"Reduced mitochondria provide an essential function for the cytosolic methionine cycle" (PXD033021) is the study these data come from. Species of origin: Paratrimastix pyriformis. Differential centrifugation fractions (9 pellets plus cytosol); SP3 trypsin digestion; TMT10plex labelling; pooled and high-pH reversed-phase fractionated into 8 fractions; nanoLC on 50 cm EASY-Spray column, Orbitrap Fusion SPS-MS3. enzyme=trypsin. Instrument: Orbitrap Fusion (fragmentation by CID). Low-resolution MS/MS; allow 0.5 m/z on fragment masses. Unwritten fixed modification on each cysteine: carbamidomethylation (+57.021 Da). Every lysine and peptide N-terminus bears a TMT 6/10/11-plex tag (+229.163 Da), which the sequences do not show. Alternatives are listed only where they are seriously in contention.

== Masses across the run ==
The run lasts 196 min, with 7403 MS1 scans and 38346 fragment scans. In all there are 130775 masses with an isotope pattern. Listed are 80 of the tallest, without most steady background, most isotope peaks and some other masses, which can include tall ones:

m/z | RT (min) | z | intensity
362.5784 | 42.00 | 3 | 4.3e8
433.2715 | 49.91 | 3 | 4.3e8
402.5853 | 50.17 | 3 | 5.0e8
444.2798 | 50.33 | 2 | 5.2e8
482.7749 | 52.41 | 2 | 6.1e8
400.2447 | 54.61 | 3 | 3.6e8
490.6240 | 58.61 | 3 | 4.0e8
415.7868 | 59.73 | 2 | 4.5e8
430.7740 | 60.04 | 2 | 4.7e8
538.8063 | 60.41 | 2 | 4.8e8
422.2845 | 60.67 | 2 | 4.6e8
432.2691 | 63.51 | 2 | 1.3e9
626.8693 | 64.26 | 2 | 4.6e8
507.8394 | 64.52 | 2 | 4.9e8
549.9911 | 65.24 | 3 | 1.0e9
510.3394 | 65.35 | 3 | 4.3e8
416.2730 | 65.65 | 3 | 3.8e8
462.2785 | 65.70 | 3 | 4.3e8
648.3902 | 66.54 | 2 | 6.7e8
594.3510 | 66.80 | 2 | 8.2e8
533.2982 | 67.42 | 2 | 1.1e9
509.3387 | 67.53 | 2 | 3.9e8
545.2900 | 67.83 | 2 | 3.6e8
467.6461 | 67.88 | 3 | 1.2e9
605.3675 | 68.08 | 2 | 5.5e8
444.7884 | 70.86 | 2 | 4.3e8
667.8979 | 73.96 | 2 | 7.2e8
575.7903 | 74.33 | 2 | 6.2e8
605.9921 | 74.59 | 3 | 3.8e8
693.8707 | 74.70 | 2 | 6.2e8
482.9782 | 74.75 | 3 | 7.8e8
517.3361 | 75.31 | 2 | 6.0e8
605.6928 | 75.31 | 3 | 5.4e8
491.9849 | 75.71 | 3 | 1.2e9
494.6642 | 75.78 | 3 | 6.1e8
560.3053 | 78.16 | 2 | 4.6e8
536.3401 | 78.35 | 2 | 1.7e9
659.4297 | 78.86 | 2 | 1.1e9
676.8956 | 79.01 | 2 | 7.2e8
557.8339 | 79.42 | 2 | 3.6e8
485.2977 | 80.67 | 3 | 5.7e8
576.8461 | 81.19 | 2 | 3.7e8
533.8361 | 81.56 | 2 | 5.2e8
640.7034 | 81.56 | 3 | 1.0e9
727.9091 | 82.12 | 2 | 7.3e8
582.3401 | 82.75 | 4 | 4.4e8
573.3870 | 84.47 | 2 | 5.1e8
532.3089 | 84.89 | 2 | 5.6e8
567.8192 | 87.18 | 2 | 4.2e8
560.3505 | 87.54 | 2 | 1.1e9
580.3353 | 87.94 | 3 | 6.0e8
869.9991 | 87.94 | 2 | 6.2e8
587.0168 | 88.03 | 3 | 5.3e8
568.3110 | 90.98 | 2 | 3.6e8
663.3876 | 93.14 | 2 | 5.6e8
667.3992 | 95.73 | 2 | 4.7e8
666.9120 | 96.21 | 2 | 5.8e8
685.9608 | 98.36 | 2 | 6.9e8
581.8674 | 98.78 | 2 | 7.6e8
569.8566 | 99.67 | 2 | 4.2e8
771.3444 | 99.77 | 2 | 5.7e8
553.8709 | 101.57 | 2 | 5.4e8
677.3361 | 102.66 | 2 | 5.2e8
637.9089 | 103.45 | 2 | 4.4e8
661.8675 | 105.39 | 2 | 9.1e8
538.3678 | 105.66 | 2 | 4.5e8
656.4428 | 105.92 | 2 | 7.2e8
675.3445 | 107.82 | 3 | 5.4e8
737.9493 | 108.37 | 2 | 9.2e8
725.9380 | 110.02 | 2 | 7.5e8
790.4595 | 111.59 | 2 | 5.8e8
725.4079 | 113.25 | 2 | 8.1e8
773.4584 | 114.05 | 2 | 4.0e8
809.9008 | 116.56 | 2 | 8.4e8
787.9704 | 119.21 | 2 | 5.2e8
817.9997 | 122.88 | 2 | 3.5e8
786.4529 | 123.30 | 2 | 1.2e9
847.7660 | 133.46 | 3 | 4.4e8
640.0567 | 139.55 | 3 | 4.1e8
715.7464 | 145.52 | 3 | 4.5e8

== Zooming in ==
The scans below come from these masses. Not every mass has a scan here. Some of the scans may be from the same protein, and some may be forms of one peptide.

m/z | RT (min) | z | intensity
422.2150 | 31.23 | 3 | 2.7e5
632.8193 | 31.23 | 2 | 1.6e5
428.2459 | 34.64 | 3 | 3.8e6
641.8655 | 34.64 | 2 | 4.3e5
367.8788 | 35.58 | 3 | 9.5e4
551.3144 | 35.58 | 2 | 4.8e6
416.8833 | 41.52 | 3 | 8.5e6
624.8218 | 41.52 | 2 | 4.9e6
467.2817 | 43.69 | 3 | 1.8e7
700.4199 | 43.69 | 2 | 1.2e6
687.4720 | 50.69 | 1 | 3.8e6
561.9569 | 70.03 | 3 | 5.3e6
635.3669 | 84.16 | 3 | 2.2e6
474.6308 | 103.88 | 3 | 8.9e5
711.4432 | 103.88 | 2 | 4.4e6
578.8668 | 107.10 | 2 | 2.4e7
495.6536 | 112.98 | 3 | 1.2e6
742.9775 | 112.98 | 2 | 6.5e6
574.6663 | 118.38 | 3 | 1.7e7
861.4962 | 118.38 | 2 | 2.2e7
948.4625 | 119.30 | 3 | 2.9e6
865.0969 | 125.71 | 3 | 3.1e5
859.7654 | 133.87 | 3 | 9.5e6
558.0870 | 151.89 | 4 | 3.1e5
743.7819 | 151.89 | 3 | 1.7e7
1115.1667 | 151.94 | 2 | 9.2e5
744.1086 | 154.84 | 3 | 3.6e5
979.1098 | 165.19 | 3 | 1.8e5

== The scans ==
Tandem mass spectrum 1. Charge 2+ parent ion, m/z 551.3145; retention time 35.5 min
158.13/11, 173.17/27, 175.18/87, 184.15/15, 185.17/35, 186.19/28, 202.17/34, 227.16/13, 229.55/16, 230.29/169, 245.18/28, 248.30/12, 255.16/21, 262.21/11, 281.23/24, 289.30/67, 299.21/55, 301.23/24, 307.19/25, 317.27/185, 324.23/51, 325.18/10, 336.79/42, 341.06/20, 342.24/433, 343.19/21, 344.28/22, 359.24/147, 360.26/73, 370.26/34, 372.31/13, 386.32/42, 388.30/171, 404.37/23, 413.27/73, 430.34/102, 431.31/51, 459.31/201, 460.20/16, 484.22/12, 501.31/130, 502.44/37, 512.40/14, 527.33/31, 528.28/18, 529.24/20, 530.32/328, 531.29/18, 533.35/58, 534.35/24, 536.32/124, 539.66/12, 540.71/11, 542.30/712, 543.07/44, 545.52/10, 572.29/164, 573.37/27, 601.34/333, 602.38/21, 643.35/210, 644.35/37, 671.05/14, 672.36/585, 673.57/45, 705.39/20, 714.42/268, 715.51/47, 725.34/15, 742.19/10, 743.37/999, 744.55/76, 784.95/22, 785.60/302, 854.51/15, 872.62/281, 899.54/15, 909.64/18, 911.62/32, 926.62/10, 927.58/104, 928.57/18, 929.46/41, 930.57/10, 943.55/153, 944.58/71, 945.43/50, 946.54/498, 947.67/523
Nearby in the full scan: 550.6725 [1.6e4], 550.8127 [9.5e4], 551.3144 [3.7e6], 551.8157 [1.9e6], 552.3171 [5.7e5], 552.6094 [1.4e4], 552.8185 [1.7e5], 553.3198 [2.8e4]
Candidates:
1) SAAAAAAPSR [99%]
Assigned peaks:
| m/z | ion |
|---|---|
| 175.18 | y1+ |
| 245.18 | y2-NH3+ |
| 289.30 | a1+ |
| 317.27 | b1+ |
| 342.24 | y3-NH3+ |
| 359.24 | y3+ |
| 370.26 | b2-H2O+ |
| 388.30 | b2+ |
| 413.27 | y4-NH3+ |
| 430.34 | y4+ |
| 459.31 | b3+ |
| 460.20 | b3+ 13C |
| 501.31 | y5+ |
| 530.32 | b4+ |
| 531.29 | b4+ 13C |
| 542.30 | prec-H2O++ |
| 572.29 | y6+ |
| 601.34 | b5+ |
| 602.38 | b5+ 13C |
| 643.35 | y7+ |
| 644.35 | y7+ 13C |
| 672.36 | b6+ |
| 714.42 | y8+ |
| 743.37 | b7+ |
| 744.55 | b7+ 13C |
| 785.60 | y9+ |
| 927.58 | b9+ |
| 928.57 | b9+ 13C |

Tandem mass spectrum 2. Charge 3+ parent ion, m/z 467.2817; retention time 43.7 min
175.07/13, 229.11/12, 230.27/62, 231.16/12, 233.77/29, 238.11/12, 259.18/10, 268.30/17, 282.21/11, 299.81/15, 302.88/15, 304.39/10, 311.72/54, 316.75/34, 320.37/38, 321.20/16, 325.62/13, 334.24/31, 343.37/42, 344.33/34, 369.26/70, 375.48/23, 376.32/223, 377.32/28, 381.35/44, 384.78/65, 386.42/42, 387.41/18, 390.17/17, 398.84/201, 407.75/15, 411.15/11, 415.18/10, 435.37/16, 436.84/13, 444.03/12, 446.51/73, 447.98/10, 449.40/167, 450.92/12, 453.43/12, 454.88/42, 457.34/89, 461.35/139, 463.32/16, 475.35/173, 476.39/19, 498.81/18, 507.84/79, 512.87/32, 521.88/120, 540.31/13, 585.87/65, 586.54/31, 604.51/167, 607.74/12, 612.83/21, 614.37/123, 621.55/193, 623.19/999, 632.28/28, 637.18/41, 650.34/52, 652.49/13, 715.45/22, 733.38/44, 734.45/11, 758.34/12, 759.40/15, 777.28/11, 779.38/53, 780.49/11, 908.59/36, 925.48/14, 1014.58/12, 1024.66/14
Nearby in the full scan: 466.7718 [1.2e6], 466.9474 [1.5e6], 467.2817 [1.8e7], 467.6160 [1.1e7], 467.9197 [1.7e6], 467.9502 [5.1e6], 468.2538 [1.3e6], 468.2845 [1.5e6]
Candidates:
1) RPPSEEVK [99%]
Assigned peaks:
| m/z | ion |
|---|---|
| 334.24 | b4++ |
| 376.32 | y1+ |
| 377.32 | y1+ 13C |
| 386.42 | b1+ |
| 398.84 | b5++ |
| 457.34 | y2-H2O+ |
| 461.35 | prec-H2O+++ |
| 475.35 | y2+ |
| 476.39 | y2+ 13C |
| 507.84 | y7++ |
| 512.87 | b7++ |
| 586.54 | y3-H2O+ |
| 604.51 | y3+ |
| 715.45 | y4-H2O+ |
| 733.38 | y4+ |
| 734.45 | y4+ 13C |

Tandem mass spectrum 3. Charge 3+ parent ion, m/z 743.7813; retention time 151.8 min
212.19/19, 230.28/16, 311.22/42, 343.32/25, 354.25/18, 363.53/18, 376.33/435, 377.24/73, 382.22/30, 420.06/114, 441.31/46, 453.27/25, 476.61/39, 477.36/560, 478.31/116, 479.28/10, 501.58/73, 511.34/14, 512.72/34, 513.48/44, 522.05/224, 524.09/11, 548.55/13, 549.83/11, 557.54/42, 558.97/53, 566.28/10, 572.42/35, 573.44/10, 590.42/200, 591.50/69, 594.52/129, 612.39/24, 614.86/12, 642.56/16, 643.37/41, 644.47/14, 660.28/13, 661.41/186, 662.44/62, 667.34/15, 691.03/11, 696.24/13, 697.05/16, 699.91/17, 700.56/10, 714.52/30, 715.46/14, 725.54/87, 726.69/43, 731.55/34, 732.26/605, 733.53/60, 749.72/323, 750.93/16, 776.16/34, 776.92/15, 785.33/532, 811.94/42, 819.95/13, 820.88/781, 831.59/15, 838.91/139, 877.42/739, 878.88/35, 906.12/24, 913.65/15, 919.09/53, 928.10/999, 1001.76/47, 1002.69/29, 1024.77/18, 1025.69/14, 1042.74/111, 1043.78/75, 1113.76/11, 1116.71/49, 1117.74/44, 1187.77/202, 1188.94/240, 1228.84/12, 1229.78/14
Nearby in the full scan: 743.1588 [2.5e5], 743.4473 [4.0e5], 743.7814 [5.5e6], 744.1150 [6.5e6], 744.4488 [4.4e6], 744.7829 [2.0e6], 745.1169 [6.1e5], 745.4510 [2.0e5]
Candidates:
1) LPATLLYDAPNVAALTK [99%]
Assigned peaks:
| m/z | ion |
|---|---|
| 343.32 | b1+ |
| 376.33 | y1+ |
| 377.24 | y1+ 13C |
| 420.06 | b6++ |
| 477.36 | y2+ |
| 478.31 | y2+ 13C |
| 522.05 | y8++ |
| 557.54 | y9++ |
| 558.97 | b8++ |
| 572.42 | y3-H2O+ |
| 573.44 | y3-H2O+ 13C |
| 590.42 | y3+ |
| 591.50 | y3+ 13C |
| 594.52 | b9++ or b4-H2O+ |
| 612.39 | b4+ |
| 661.41 | y4+ |
| 662.44 | y4+ 13C |
| 714.52 | y5-H2O+ |
| 715.46 | y5-H2O+ 13C |
| 725.54 | b5+ |
| 726.69 | b5+ 13C |
| 749.72 | b12++ |
| 776.16 | b13-H2O++ |
| 785.33 | b13++ |
| 820.88 | b14++ |
| 877.42 | b15++ |
| 1001.76 | b7+ |
| 1002.69 | b7+ 13C |
| 1042.74 | y8+ |
| 1043.78 | y8+ 13C |
| 1113.76 | y9+ |
| 1116.71 | b8+ |
| 1187.77 | b9+ |

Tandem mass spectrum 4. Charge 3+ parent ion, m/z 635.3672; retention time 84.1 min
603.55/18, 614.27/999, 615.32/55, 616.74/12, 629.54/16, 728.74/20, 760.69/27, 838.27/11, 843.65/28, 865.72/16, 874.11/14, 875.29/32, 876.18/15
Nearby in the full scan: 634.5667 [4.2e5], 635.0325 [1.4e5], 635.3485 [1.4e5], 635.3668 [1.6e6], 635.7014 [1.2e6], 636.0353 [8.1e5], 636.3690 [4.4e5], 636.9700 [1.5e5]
Candidates:
1) GEGCAVM[+15.9949]VLKPLR [60%]
Assigned peaks:
| m/z | ion |
|---|---|
| 760.69 | b10++ |

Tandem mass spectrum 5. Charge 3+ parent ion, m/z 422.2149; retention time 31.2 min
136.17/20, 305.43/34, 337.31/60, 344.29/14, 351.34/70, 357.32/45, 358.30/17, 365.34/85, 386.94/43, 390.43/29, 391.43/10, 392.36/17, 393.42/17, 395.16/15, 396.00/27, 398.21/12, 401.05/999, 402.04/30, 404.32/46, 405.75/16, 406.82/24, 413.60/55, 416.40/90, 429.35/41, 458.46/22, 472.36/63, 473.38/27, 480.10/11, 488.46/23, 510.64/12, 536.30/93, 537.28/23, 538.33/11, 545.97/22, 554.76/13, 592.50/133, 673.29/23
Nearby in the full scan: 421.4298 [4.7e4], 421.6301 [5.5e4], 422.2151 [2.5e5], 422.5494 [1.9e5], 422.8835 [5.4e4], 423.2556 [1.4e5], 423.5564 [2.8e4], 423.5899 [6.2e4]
Candidates:
1) QAYHDVM[+15.9949]R [95%]
Assigned peaks:
| m/z | ion |
|---|---|
| 136.17 | immonium Y |
| 337.31 | y5++ |
| 365.34 | b4++ |
| 401.05 | a2+ |
| 404.32 | y3-NH3+ |
| 416.40 | prec-H2O+++ |
| 429.35 | b2+ |
| 472.36 | b6++ |
| 536.30 | y4+ |
| 537.28 | y4+ 13C |
| 545.97 | b7++ |
| 592.50 | b3+ |
| 673.29 | y5+ |

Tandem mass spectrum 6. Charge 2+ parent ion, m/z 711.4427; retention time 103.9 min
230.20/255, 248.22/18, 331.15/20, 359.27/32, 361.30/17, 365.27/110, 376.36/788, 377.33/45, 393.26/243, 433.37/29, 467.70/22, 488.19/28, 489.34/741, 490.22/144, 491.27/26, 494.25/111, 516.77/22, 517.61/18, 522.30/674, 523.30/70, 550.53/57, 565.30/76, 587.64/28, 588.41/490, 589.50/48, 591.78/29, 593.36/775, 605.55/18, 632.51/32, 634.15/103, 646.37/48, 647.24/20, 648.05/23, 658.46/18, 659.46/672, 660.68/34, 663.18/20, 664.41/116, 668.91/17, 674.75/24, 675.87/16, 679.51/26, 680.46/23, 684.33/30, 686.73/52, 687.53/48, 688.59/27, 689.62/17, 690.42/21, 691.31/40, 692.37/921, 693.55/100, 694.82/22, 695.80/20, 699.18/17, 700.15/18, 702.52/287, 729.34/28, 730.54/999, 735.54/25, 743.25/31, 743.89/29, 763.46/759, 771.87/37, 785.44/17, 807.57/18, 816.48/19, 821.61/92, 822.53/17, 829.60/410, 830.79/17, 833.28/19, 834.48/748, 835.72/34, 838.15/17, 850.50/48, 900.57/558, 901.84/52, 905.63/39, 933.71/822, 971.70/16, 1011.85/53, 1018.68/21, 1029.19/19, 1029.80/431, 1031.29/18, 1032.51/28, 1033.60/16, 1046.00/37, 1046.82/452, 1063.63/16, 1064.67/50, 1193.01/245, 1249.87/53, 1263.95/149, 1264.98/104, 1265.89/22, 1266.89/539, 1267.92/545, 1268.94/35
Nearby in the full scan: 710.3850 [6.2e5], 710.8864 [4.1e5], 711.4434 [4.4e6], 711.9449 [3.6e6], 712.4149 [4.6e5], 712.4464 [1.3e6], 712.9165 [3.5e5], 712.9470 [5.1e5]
Candidates:
1) YEAVAAVIK [99%]
Assigned peaks:
| m/z | ion |
|---|---|
| 359.27 | y1-NH3+ |
| 365.27 | a1+ |
| 376.36 | y1+ |
| 377.33 | y1+ 13C |
| 393.26 | b1+ |
| 489.34 | y2+ |
| 490.22 | y2+ 13C |
| 494.25 | a2+ |
| 522.30 | b2+ |
| 523.30 | b2+ 13C |
| 565.30 | a3+ |
| 588.41 | y3+ |
| 589.50 | y3+ 13C |
| 593.36 | b3+ |
| 659.46 | y4+ |
| 664.41 | a4+ |
| 692.37 | b4+ |
| 693.55 | b4+ 13C |
| 702.52 | prec-H2O++ |
| 730.54 | y5+ |
| 763.46 | b5+ |
| 829.60 | y6+ |
| 830.79 | y6+ 13C |
| 834.48 | b6+ |
| 900.57 | y7+ |
| 1018.68 | a8+ |
| 1029.80 | y8+ |

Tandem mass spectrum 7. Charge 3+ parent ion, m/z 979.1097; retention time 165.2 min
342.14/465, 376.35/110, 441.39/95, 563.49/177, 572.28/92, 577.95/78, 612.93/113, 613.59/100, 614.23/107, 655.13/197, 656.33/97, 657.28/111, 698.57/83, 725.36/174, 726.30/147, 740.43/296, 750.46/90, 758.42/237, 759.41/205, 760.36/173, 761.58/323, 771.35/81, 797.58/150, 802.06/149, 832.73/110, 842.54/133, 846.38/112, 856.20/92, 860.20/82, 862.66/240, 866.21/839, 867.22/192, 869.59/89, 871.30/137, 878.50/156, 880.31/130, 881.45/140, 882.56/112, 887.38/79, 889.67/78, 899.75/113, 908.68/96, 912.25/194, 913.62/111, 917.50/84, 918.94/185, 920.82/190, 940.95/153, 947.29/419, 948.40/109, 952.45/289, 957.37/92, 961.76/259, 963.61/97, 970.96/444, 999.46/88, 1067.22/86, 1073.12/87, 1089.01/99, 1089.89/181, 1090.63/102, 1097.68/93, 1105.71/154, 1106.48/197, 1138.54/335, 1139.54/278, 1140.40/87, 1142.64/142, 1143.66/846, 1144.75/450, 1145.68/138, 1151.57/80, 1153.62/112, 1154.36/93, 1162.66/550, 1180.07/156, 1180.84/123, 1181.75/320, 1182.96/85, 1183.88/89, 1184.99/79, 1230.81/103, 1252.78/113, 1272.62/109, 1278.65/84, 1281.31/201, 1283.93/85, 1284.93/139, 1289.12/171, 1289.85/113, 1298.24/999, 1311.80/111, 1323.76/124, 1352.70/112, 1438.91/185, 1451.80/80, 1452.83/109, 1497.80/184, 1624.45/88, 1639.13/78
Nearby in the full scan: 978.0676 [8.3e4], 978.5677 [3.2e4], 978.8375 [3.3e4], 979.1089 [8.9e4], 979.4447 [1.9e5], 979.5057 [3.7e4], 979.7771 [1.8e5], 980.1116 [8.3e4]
Candidates:
1) YQGFMESAPASVDANPEWLGDVCY [90%]
Assigned peaks:
| m/z | ion |
|---|---|
| 342.14 | y2+ |
| 441.39 | y3+ |
| 725.36 | b4+ |
| 842.54 | b14++ |
| 899.75 | b15++ |
| 912.25 | y7+ |
| 1105.71 | b18++ |
| 1138.54 | y9+ |
| 1139.54 | y9+ 13C |
| 1143.66 | b8+ |
| 1144.75 | b8+ 13C |
| 1181.75 | b20-H2O++ |
| 1311.80 | b10+ |
| 1323.76 | y11+ |
| 1497.80 | b12+ |

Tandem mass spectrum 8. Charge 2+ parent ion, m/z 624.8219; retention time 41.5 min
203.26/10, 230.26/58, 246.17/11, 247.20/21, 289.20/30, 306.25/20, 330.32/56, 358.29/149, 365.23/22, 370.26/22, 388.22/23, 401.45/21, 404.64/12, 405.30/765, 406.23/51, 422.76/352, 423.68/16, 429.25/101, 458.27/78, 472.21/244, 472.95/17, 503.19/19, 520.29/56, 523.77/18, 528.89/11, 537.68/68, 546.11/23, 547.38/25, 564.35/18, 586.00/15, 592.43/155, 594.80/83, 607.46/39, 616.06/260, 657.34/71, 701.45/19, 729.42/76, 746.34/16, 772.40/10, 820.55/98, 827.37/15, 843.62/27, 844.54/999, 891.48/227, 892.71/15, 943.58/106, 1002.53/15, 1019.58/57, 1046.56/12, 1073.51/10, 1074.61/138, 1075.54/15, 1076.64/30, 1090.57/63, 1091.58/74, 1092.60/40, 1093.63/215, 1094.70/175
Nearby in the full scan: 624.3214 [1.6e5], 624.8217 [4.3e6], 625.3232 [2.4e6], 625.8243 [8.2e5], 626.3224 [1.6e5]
Against scan 5, this peptide measures about 15.99 Da lighter. Shared peaks include scan 5's b2+, b3+, b4++ and b6++. Shifted by that mass: that scan's y4+ to 520.29, y5+ to 657.34.
Candidates:
1) QAYHDVMR [99%]
Assigned peaks:
| m/z | ion |
|---|---|
| 289.20 | y2-NH3+ |
| 306.25 | y2+ |
| 330.32 | a1+ |
| 358.29 | b1+ |
| 365.23 | b4++ |
| 388.22 | y3-NH3+ |
| 401.45 | a2+ |
| 405.30 | y3+ |
| 406.23 | y3+ 13C |
| 422.76 | b5++ |
| 429.25 | b2+ |
| 472.21 | b6++ |
| 520.29 | y4+ |
| 592.43 | b3+ |
| 616.06 | prec-H2O++ |
| 657.34 | y5+ |
| 729.42 | b4+ |
| 820.55 | y6+ |
| 844.54 | b5+ |
| 891.48 | y7+ |
| 943.58 | b6+ |
| 1074.61 | b7+ |
| 1075.54 | b7+ 13C |

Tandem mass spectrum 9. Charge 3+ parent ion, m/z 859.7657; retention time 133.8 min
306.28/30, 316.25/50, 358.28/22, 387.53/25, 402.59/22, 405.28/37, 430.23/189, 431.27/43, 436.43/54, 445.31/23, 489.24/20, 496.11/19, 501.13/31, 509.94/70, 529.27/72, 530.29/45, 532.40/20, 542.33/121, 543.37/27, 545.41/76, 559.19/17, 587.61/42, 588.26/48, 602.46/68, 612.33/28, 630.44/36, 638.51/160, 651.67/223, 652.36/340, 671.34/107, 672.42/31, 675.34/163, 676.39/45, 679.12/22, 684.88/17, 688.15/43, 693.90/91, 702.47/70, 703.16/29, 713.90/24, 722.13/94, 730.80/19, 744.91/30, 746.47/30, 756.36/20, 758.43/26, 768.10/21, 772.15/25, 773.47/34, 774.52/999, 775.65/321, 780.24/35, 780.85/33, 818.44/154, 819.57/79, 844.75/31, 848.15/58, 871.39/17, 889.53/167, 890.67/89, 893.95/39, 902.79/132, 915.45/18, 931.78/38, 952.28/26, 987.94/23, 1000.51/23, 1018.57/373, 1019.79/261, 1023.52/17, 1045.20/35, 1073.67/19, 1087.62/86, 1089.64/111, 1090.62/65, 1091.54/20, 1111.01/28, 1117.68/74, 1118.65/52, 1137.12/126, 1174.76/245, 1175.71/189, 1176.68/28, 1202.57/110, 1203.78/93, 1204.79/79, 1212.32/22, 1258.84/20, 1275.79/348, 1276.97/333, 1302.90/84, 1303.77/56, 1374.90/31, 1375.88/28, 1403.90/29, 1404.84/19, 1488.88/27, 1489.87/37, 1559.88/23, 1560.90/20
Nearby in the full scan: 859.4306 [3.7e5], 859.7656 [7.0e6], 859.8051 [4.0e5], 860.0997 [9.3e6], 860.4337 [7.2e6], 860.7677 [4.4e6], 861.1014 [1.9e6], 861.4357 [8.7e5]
Candidates:
1) QMGEVPFANVTGVEAFEHVMR [99%]
Assigned peaks:
| m/z | ion |
|---|---|
| 306.28 | y2+ |
| 358.28 | b1+ |
| 405.28 | y3+ |
| 445.31 | y7++ |
| 542.33 | y4+ |
| 543.37 | y4+ 13C |
| 638.51 | y11++ |
| 651.67 | b10++ |
| 671.34 | y5+ |
| 672.42 | y5+ 13C |
| 675.34 | b4+ |
| 676.39 | b4+ 13C |
| 688.15 | y12++ |
| 702.47 | b11++ |
| 722.13 | b12-H2O++ |
| 744.91 | y13++ |
| 746.47 | a5+ |
| 774.52 | b5+ |
| 775.65 | b5+ 13C |
| 818.44 | y6+ |
| 819.57 | y6+ 13C |
| 889.53 | y7+ |
| 890.67 | y7+ 13C |
| 902.79 | y16++ |
| 952.28 | y17++ |
| 1018.57 | y8+ or b7+ |
| 1045.20 | y19++ |
| 1089.64 | b8+ |
| 1090.62 | b8+ 13C |
| 1117.68 | y9+ |
| 1118.65 | y9+ 13C |
| 1174.76 | y10+ |
| 1202.57 | b20++ |
| 1275.79 | y11+ |
| 1276.97 | y11+ 13C |
| 1302.90 | b10+ |
| 1303.77 | b10+ 13C |
| 1374.90 | y12+ |
| 1375.88 | y12+ 13C |
| 1403.90 | b11+ |
| 1404.84 | b11+ 13C |
| 1488.88 | y13+ |

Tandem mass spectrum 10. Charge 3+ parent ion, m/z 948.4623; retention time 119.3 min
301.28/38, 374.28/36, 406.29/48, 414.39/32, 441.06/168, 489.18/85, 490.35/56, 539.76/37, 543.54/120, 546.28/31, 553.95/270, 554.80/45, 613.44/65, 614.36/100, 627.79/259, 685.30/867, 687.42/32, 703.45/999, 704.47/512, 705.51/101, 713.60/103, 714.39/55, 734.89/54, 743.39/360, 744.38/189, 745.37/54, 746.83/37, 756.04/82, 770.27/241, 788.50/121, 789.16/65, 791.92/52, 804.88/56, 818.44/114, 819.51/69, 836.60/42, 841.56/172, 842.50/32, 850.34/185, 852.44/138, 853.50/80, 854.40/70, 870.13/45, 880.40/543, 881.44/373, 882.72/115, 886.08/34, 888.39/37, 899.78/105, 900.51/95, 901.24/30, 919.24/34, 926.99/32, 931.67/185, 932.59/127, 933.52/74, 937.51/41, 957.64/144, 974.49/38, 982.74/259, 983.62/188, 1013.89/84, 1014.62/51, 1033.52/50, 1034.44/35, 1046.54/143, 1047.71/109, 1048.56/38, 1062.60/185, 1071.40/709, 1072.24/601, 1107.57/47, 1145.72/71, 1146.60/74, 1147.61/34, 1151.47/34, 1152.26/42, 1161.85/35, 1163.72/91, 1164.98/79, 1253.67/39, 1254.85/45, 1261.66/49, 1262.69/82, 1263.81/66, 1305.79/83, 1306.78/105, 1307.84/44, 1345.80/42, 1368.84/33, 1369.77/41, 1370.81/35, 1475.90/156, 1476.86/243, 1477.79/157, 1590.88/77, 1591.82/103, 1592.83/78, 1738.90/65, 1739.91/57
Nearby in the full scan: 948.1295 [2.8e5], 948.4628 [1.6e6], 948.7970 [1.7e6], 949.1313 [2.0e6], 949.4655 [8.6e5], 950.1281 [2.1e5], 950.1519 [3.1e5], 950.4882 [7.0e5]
Candidates:
1) AIEAEHPEFN[+0.9840]GLCVDLDPTVSGSR [90%]
Assigned peaks:
| m/z | ion |
|---|---|
| 406.29 | y4+ |
| 414.39 | b2+ |
| 441.06 | b6++ |
| 489.18 | b7++ |
| 543.54 | b3+ |
| 553.95 | b8++ |
| 614.36 | b4+ |
| 627.79 | b9++ |
| 685.30 | b10++ |
| 703.45 | y7+ |
| 704.47 | y7+ 13C |
| 713.60 | b11++ |
| 743.39 | b5+ |
| 744.38 | b5+ 13C |
| 770.27 | b12++ |
| 818.44 | y8+ |
| 819.51 | y8+ 13C |
| 850.34 | b13++ |
| 852.44 | a6+ |
| 880.40 | b6+ |
| 881.44 | b6+ 13C |
| 899.78 | b14++ |
| 931.67 | y9+ |
| 932.59 | y9+ 13C |
| 982.74 | y18++ |
| 1013.89 | b16++ |
| 1046.54 | y10+ |
| 1047.71 | y10+ 13C |
| 1071.40 | b17++ |
| 1145.72 | y11+ |
| 1253.67 | b9+ |
| 1305.79 | y12+ |
| 1368.84 | b10+ |
| 1475.90 | y14+ |
| 1590.88 | y15+ |

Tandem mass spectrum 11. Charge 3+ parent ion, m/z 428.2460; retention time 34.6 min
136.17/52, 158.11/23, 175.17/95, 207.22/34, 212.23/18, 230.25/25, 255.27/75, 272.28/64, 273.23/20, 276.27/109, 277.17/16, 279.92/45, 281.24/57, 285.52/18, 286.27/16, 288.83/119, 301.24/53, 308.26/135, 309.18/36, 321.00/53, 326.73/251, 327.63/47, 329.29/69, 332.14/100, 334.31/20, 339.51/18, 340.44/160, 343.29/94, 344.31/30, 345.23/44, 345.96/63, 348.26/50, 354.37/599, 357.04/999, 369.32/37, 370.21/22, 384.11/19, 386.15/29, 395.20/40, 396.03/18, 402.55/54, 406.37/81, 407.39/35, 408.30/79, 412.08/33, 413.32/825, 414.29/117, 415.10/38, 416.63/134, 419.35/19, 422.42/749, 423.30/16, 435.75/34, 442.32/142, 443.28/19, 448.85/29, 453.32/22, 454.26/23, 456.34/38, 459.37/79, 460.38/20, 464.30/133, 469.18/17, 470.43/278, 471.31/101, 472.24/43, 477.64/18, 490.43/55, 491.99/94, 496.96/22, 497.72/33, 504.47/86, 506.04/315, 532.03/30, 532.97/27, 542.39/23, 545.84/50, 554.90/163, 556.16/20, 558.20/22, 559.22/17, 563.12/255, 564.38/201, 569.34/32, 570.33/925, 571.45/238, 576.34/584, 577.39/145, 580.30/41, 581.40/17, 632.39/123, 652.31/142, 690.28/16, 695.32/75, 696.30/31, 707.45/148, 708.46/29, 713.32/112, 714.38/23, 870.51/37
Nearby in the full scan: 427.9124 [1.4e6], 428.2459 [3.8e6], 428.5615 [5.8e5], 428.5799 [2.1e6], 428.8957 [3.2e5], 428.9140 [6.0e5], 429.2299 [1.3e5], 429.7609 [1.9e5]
Candidates:
1) VLQHYHTR [99%]
Assigned peaks:
| m/z | ion |
|---|---|
| 136.17 | immonium Y |
| 158.11 | y1-NH3+ |
| 175.17 | y1+ |
| 276.27 | y2+ |
| 288.83 | y4++ |
| 301.24 | a1+ |
| 329.29 | b1+ |
| 354.37 | b4++ |
| 357.04 | y5++ |
| 395.20 | y3-H2O+ |
| 413.32 | y3+ |
| 422.42 | prec-H2O+++ |
| 435.75 | b5++ |
| 442.32 | b2+ |
| 443.28 | b2+ 13C |
| 504.47 | b6++ |
| 542.39 | a3+ |
| 554.90 | b7++ |
| 570.33 | b3+ |
| 571.45 | b3+ 13C |
| 576.34 | y4+ |
| 577.39 | y4+ 13C |
| 707.45 | b4+ |
| 708.46 | b4+ 13C |
| 713.32 | y5+ |
| 714.38 | y5+ 13C |
| 870.51 | b5+ |

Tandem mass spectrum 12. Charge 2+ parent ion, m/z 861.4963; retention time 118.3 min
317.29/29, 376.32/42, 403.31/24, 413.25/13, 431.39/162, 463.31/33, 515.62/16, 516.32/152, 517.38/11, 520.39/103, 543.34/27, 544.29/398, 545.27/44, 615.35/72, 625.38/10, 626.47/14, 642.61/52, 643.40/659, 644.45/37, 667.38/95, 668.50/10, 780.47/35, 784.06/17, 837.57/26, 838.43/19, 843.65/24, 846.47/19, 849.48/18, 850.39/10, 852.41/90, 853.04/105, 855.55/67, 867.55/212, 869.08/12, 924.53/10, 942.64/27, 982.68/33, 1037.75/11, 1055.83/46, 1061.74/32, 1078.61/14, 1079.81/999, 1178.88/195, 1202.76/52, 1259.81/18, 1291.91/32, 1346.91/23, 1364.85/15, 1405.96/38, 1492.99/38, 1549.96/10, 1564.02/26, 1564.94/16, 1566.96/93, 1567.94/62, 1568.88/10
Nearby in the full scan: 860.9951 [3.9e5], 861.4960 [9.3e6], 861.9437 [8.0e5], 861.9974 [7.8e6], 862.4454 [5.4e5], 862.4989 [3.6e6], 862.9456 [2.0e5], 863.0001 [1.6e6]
Candidates:
1) SNIVPDSLFGSK [99%]
Assigned peaks:
| m/z | ion |
|---|---|
| 317.29 | b1+ |
| 376.32 | y1+ |
| 403.31 | a2+ |
| 431.39 | b2+ |
| 463.31 | y2+ |
| 516.32 | a3+ |
| 520.39 | y3+ |
| 544.29 | b3+ |
| 545.27 | b3+ 13C |
| 615.35 | a4+ |
| 626.47 | b4-NH3+ |
| 643.40 | b4+ |
| 644.45 | b4+ 13C |
| 667.38 | y4+ |
| 668.50 | y4+ 13C |
| 780.47 | y5+ |
| 837.57 | b6-H2O+ |
| 852.41 | prec-H2O++ |
| 855.55 | b6+ |
| 867.55 | y6+ |
| 942.64 | b7+ |
| 982.68 | y7+ |
| 1055.83 | b8+ |
| 1061.74 | y8-H2O+ |
| 1079.81 | y8+ |
| 1178.88 | y9+ |
| 1202.76 | b9+ |
| 1259.81 | b10+ |
| 1291.91 | y10+ |
| 1346.91 | b11+ |
| 1405.96 | y11+ |

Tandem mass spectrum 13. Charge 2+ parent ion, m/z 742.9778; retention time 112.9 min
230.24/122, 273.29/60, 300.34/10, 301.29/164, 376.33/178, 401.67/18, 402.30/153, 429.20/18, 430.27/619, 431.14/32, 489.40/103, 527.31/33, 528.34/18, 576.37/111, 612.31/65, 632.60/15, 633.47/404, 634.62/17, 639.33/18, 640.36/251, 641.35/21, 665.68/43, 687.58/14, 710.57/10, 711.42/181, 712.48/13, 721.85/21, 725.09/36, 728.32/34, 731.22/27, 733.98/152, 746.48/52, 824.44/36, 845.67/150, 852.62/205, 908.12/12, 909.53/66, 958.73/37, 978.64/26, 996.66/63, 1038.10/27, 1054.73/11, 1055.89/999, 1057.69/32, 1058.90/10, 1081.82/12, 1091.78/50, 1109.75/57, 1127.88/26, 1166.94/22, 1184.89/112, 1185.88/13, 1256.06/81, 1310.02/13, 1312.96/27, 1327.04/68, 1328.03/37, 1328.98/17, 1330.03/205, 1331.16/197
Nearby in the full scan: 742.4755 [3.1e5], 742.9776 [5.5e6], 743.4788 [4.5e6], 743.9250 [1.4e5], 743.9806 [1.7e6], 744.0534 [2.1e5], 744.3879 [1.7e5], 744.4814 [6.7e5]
Candidates:
1) AEPLVLGSLK [99%]
Assigned peaks:
| m/z | ion |
|---|---|
| 273.29 | a1+ |
| 301.29 | b1+ |
| 376.33 | y1+ |
| 402.30 | a2+ |
| 430.27 | b2+ |
| 431.14 | b2+ 13C |
| 489.40 | y2+ |
| 527.31 | b3+ |
| 576.37 | y3+ |
| 612.31 | a4+ |
| 633.47 | y4+ |
| 634.62 | y4+ 13C |
| 640.36 | b4+ |
| 641.35 | b4+ 13C |
| 711.42 | a5+ |
| 733.98 | prec-H2O++ |
| 746.48 | y5+ |
| 845.67 | y6+ |
| 852.62 | b6+ |
| 909.53 | b7+ |
| 958.73 | y7+ |
| 978.64 | b8-H2O+ |
| 996.66 | b8+ |
| 1055.89 | y8+ |
| 1091.78 | b9-H2O+ |
| 1109.75 | b9+ |
| 1166.94 | y9-H2O+ |
| 1184.89 | y9+ |
| 1185.88 | y9+ 13C |

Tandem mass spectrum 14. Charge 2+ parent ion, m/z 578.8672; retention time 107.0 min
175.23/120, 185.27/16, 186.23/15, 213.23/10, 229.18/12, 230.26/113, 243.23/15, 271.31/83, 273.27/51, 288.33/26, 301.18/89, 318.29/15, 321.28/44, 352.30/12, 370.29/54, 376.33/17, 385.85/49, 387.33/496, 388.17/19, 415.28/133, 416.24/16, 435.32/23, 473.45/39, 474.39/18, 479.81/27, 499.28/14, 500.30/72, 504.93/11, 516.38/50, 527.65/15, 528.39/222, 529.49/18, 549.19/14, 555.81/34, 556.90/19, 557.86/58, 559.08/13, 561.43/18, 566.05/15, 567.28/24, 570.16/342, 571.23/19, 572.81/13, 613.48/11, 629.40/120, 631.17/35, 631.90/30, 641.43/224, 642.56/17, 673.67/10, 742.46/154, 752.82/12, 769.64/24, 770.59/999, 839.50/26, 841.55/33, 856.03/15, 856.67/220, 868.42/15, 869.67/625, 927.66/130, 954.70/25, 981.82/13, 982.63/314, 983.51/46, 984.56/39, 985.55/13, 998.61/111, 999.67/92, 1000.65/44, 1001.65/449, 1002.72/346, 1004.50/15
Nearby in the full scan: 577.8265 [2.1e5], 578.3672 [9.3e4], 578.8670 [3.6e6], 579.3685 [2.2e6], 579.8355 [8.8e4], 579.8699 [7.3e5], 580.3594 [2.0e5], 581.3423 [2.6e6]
Candidates:
1) ANILEVIR [65%]
2) ANLLEVIR [35%]
The I/L forms fit the peaks equally well.
Assigned peaks (top candidate):
| m/z | ion |
|---|---|
| 175.23 | y1+ |
| 271.31 | y2-NH3+ |
| 273.27 | a1+ |
| 288.33 | y2+ |
| 301.18 | b1+ |
| 370.29 | y3-NH3+ |
| 387.33 | y3+ or a2+ |
| 415.28 | b2+ |
| 416.24 | b2+ 13C |
| 500.30 | a3+ |
| 516.38 | y4+ |
| 528.39 | b3+ |
| 529.49 | b3+ 13C |
| 570.16 | prec-H2O++ |
| 629.40 | y5+ |
| 641.43 | b4+ |
| 642.56 | b4+ 13C |
| 742.46 | y6+ |
| 770.59 | b5+ |
| 839.50 | y7-NH3+ |
| 841.55 | a6+ |
| 856.67 | y7+ |
| 869.67 | b6+ |
| 954.70 | a7+ |
| 982.63 | b7+ |
| 983.51 | b7+ 13C |

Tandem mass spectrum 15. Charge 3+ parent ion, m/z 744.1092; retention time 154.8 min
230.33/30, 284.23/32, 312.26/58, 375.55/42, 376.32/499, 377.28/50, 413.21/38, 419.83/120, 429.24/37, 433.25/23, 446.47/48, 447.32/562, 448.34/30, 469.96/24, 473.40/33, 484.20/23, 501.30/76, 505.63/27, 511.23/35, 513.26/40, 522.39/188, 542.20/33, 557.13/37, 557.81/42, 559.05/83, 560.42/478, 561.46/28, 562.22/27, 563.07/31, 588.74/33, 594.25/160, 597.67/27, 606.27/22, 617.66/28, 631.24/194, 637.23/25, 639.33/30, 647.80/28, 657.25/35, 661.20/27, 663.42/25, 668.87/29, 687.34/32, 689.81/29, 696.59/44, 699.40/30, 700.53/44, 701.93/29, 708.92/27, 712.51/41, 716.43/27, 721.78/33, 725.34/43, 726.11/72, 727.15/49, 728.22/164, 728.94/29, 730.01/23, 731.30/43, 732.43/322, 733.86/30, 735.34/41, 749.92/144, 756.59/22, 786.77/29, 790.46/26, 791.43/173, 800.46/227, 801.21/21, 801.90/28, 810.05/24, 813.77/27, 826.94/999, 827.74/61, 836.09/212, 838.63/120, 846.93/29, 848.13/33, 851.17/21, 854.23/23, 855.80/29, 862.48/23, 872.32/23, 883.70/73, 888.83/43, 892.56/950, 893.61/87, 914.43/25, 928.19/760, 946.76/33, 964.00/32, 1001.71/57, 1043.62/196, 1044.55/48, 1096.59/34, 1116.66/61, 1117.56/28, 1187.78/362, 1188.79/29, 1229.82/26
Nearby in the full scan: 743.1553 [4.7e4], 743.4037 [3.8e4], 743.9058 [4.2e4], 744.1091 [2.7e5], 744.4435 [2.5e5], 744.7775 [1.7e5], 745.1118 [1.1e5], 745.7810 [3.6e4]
Against scan 3, the neutral mass is about 0.98 Da heavier. Shared peaks include scan 3's b7+, b8+, b8++, b9+, b12++, y1+, y8++ and y9++.
Candidates:
1) LPATLLYDAPN[+0.9840]VAALTK [95%]
Assigned peaks:
| m/z | ion |
|---|---|
| 376.32 | y1+ |
| 377.28 | y1+ 13C |
| 419.83 | b6++ |
| 522.39 | y8++ |
| 557.81 | y9++ |
| 559.05 | b8++ |
| 594.25 | b9++ or b4-H2O+ |
| 732.43 | y5+ |
| 749.92 | b12++ |
| 810.05 | y13++ |
| 838.63 | b6+ |
| 928.19 | b16++ |
| 1001.71 | b7+ |
| 1043.62 | y8+ |
| 1044.55 | y8+ 13C |
| 1116.66 | b8+ |
| 1117.56 | b8+ 13C |
| 1187.78 | b9+ |
| 1188.79 | b9+ 13C |

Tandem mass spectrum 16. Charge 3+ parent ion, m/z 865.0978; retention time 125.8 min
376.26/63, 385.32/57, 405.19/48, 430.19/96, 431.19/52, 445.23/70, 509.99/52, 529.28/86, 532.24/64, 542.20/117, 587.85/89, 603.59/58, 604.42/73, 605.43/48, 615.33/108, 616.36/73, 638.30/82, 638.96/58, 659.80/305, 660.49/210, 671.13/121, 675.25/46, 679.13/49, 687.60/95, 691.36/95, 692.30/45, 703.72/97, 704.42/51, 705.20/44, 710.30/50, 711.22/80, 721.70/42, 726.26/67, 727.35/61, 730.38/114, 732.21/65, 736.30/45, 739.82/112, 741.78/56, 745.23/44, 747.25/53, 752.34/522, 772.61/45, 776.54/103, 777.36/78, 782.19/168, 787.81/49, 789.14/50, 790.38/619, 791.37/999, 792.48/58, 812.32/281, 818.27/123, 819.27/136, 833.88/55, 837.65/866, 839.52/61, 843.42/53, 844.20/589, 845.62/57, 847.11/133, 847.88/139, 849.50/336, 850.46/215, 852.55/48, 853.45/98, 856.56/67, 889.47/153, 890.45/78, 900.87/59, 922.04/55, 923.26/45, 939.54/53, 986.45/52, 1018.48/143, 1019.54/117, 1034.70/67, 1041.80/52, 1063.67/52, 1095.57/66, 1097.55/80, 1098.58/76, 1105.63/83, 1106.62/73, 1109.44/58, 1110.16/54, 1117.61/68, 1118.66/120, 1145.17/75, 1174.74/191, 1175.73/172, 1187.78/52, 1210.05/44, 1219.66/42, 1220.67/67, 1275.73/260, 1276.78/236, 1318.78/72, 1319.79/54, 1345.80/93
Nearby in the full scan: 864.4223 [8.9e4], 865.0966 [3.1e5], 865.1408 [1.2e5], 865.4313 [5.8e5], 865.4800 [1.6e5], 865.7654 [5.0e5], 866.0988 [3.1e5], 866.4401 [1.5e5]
Relative to scan 9, the neutral mass is about 16.00 Da heavier. Shared peaks include scan 9's y4+, y5+, y6+, y7+, y9+, y10+, y11+ and y11++. Shifted by that mass, divided by the ion's charge: scan 9's b4+ to 691.36, b5+ to 790.38, b8+ to 1105.63, b10+ to 1318.78, b10++ to 659.80.
Candidates:
1) QM[+15.9949]GEVPFANVTGVEAFEHVMR [99%]
Assigned peaks:
| m/z | ion |
|---|---|
| 405.19 | y3+ |
| 542.20 | y4+ |
| 587.85 | y10++ |
| 638.30 | y11++ |
| 659.80 | b10++ |
| 671.13 | y5+ |
| 691.36 | b4+ |
| 692.30 | b4+ 13C |
| 790.38 | b5+ |
| 818.27 | y6+ |
| 844.20 | b14-H2O++ |
| 889.47 | y7+ |
| 890.45 | y7+ 13C |
| 1018.48 | y8+ |
| 1019.54 | y8+ 13C |
| 1105.63 | b8+ |
| 1106.62 | b8+ 13C |
| 1117.61 | y9+ |
| 1118.66 | y20++ |
| 1174.74 | y10+ |
| 1175.73 | y10+ 13C |
| 1219.66 | b9+ |
| 1275.73 | y11+ |
| 1276.78 | y11+ 13C |
| 1318.78 | b10+ |
| 1319.79 | b10+ 13C |

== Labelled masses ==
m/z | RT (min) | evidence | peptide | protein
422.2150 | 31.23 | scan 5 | QAYHDVM[+15.9949]R | Narbonolide/10-deoxymethynolide synthase PikA1 (A0ABQ8U9J5)
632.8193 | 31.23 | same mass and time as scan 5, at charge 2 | QAYHDVM[+15.9949]R | Narbonolide/10-deoxymethynolide synthase PikA1 (A0ABQ8U9J5)
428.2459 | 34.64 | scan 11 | VLQHYHTR | Narbonolide/10-deoxymethynolide synthase PikA1 (A0ABQ8U9J5)
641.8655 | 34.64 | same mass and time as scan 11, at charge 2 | VLQHYHTR | Narbonolide/10-deoxymethynolide synthase PikA1 (A0ABQ8U9J5)
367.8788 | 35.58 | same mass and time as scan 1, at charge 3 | SAAAAAAPSR | Narbonolide/10-deoxymethynolide synthase PikA1 (A0ABQ8U9J5)
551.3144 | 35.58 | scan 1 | SAAAAAAPSR | Narbonolide/10-deoxymethynolide synthase PikA1 (A0ABQ8U9J5)
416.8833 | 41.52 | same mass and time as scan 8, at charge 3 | QAYHDVMR | Narbonolide/10-deoxymethynolide synthase PikA1 (A0ABQ8U9J5)
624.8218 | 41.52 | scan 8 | QAYHDVMR | Narbonolide/10-deoxymethynolide synthase PikA1 (A0ABQ8U9J5)
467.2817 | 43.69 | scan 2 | RPPSEEVK | Narbonolide/10-deoxymethynolide synthase PikA1 (A0ABQ8U9J5)
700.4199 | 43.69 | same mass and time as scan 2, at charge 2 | RPPSEEVK | Narbonolide/10-deoxymethynolide synthase PikA1 (A0ABQ8U9J5)
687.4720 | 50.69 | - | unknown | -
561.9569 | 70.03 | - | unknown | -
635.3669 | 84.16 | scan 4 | GEGCAVM[+15.9949]VLKPLR (uncertain) | Narbonolide/10-deoxymethynolide synthase PikA1 (A0ABQ8U9J5), if the peptide is right
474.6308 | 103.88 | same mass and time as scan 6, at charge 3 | YEAVAAVIK | Narbonolide/10-deoxymethynolide synthase PikA1 (A0ABQ8U9J5)
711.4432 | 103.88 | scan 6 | YEAVAAVIK | Narbonolide/10-deoxymethynolide synthase PikA1 (A0ABQ8U9J5)
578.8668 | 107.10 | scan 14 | ANILEVIR (I or L uncertain) | Narbonolide/10-deoxymethynolide synthase PikA1 (A0ABQ8U9J5)
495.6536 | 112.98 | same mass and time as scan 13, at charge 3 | AEPLVLGSLK | Narbonolide/10-deoxymethynolide synthase PikA1 (A0ABQ8U9J5)
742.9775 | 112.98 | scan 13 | AEPLVLGSLK | Narbonolide/10-deoxymethynolide synthase PikA1 (A0ABQ8U9J5)
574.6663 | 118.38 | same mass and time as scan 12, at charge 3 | SNIVPDSLFGSK | Narbonolide/10-deoxymethynolide synthase PikA1 (A0ABQ8U9J5)
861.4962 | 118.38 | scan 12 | SNIVPDSLFGSK | Narbonolide/10-deoxymethynolide synthase PikA1 (A0ABQ8U9J5)
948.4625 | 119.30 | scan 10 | AIEAEHPEFN[+0.9840]GLCVDLDPTVSGSR | Narbonolide/10-deoxymethynolide synthase PikA1 (A0ABQ8U9J5)
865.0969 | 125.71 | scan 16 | QM[+15.9949]GEVPFANVTGVEAFEHVMR | Narbonolide/10-deoxymethynolide synthase PikA1 (A0ABQ8U9J5)
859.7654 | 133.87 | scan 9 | QMGEVPFANVTGVEAFEHVMR | Narbonolide/10-deoxymethynolide synthase PikA1 (A0ABQ8U9J5)
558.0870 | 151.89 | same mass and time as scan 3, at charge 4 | LPATLLYDAPNVAALTK | Narbonolide/10-deoxymethynolide synthase PikA1 (A0ABQ8U9J5)
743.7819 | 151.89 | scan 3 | LPATLLYDAPNVAALTK | Narbonolide/10-deoxymethynolide synthase PikA1 (A0ABQ8U9J5)
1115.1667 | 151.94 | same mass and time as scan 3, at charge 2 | LPATLLYDAPNVAALTK | Narbonolide/10-deoxymethynolide synthase PikA1 (A0ABQ8U9J5)
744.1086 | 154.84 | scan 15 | LPATLLYDAPN[+0.9840]VAALTK | Narbonolide/10-deoxymethynolide synthase PikA1 (A0ABQ8U9J5)
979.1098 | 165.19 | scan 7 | YQGFMESAPASVDANPEWLGDVCY | Narbonolide/10-deoxymethynolide synthase PikA1 (A0ABQ8U9J5)

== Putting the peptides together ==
- Scans 1, 2, 3, 5, 6, 7, 8, 9, 10, 11, 12, 13, 14, 15 and 16: 12 peptides of Narbonolide/10-deoxymethynolide synthase PikA1 (PAPYR_8948, A0ABQ8U9J5). These scans cover residues 11165-11188, 11277-11284, 11309-11317, 11444-11464, 11486-11501, 11521-11530, 11544-11551, 11593-11609, 11758-11769, 11986-11995 and 12119-12142 of its 17079 residues. Scan 4 may belong here too.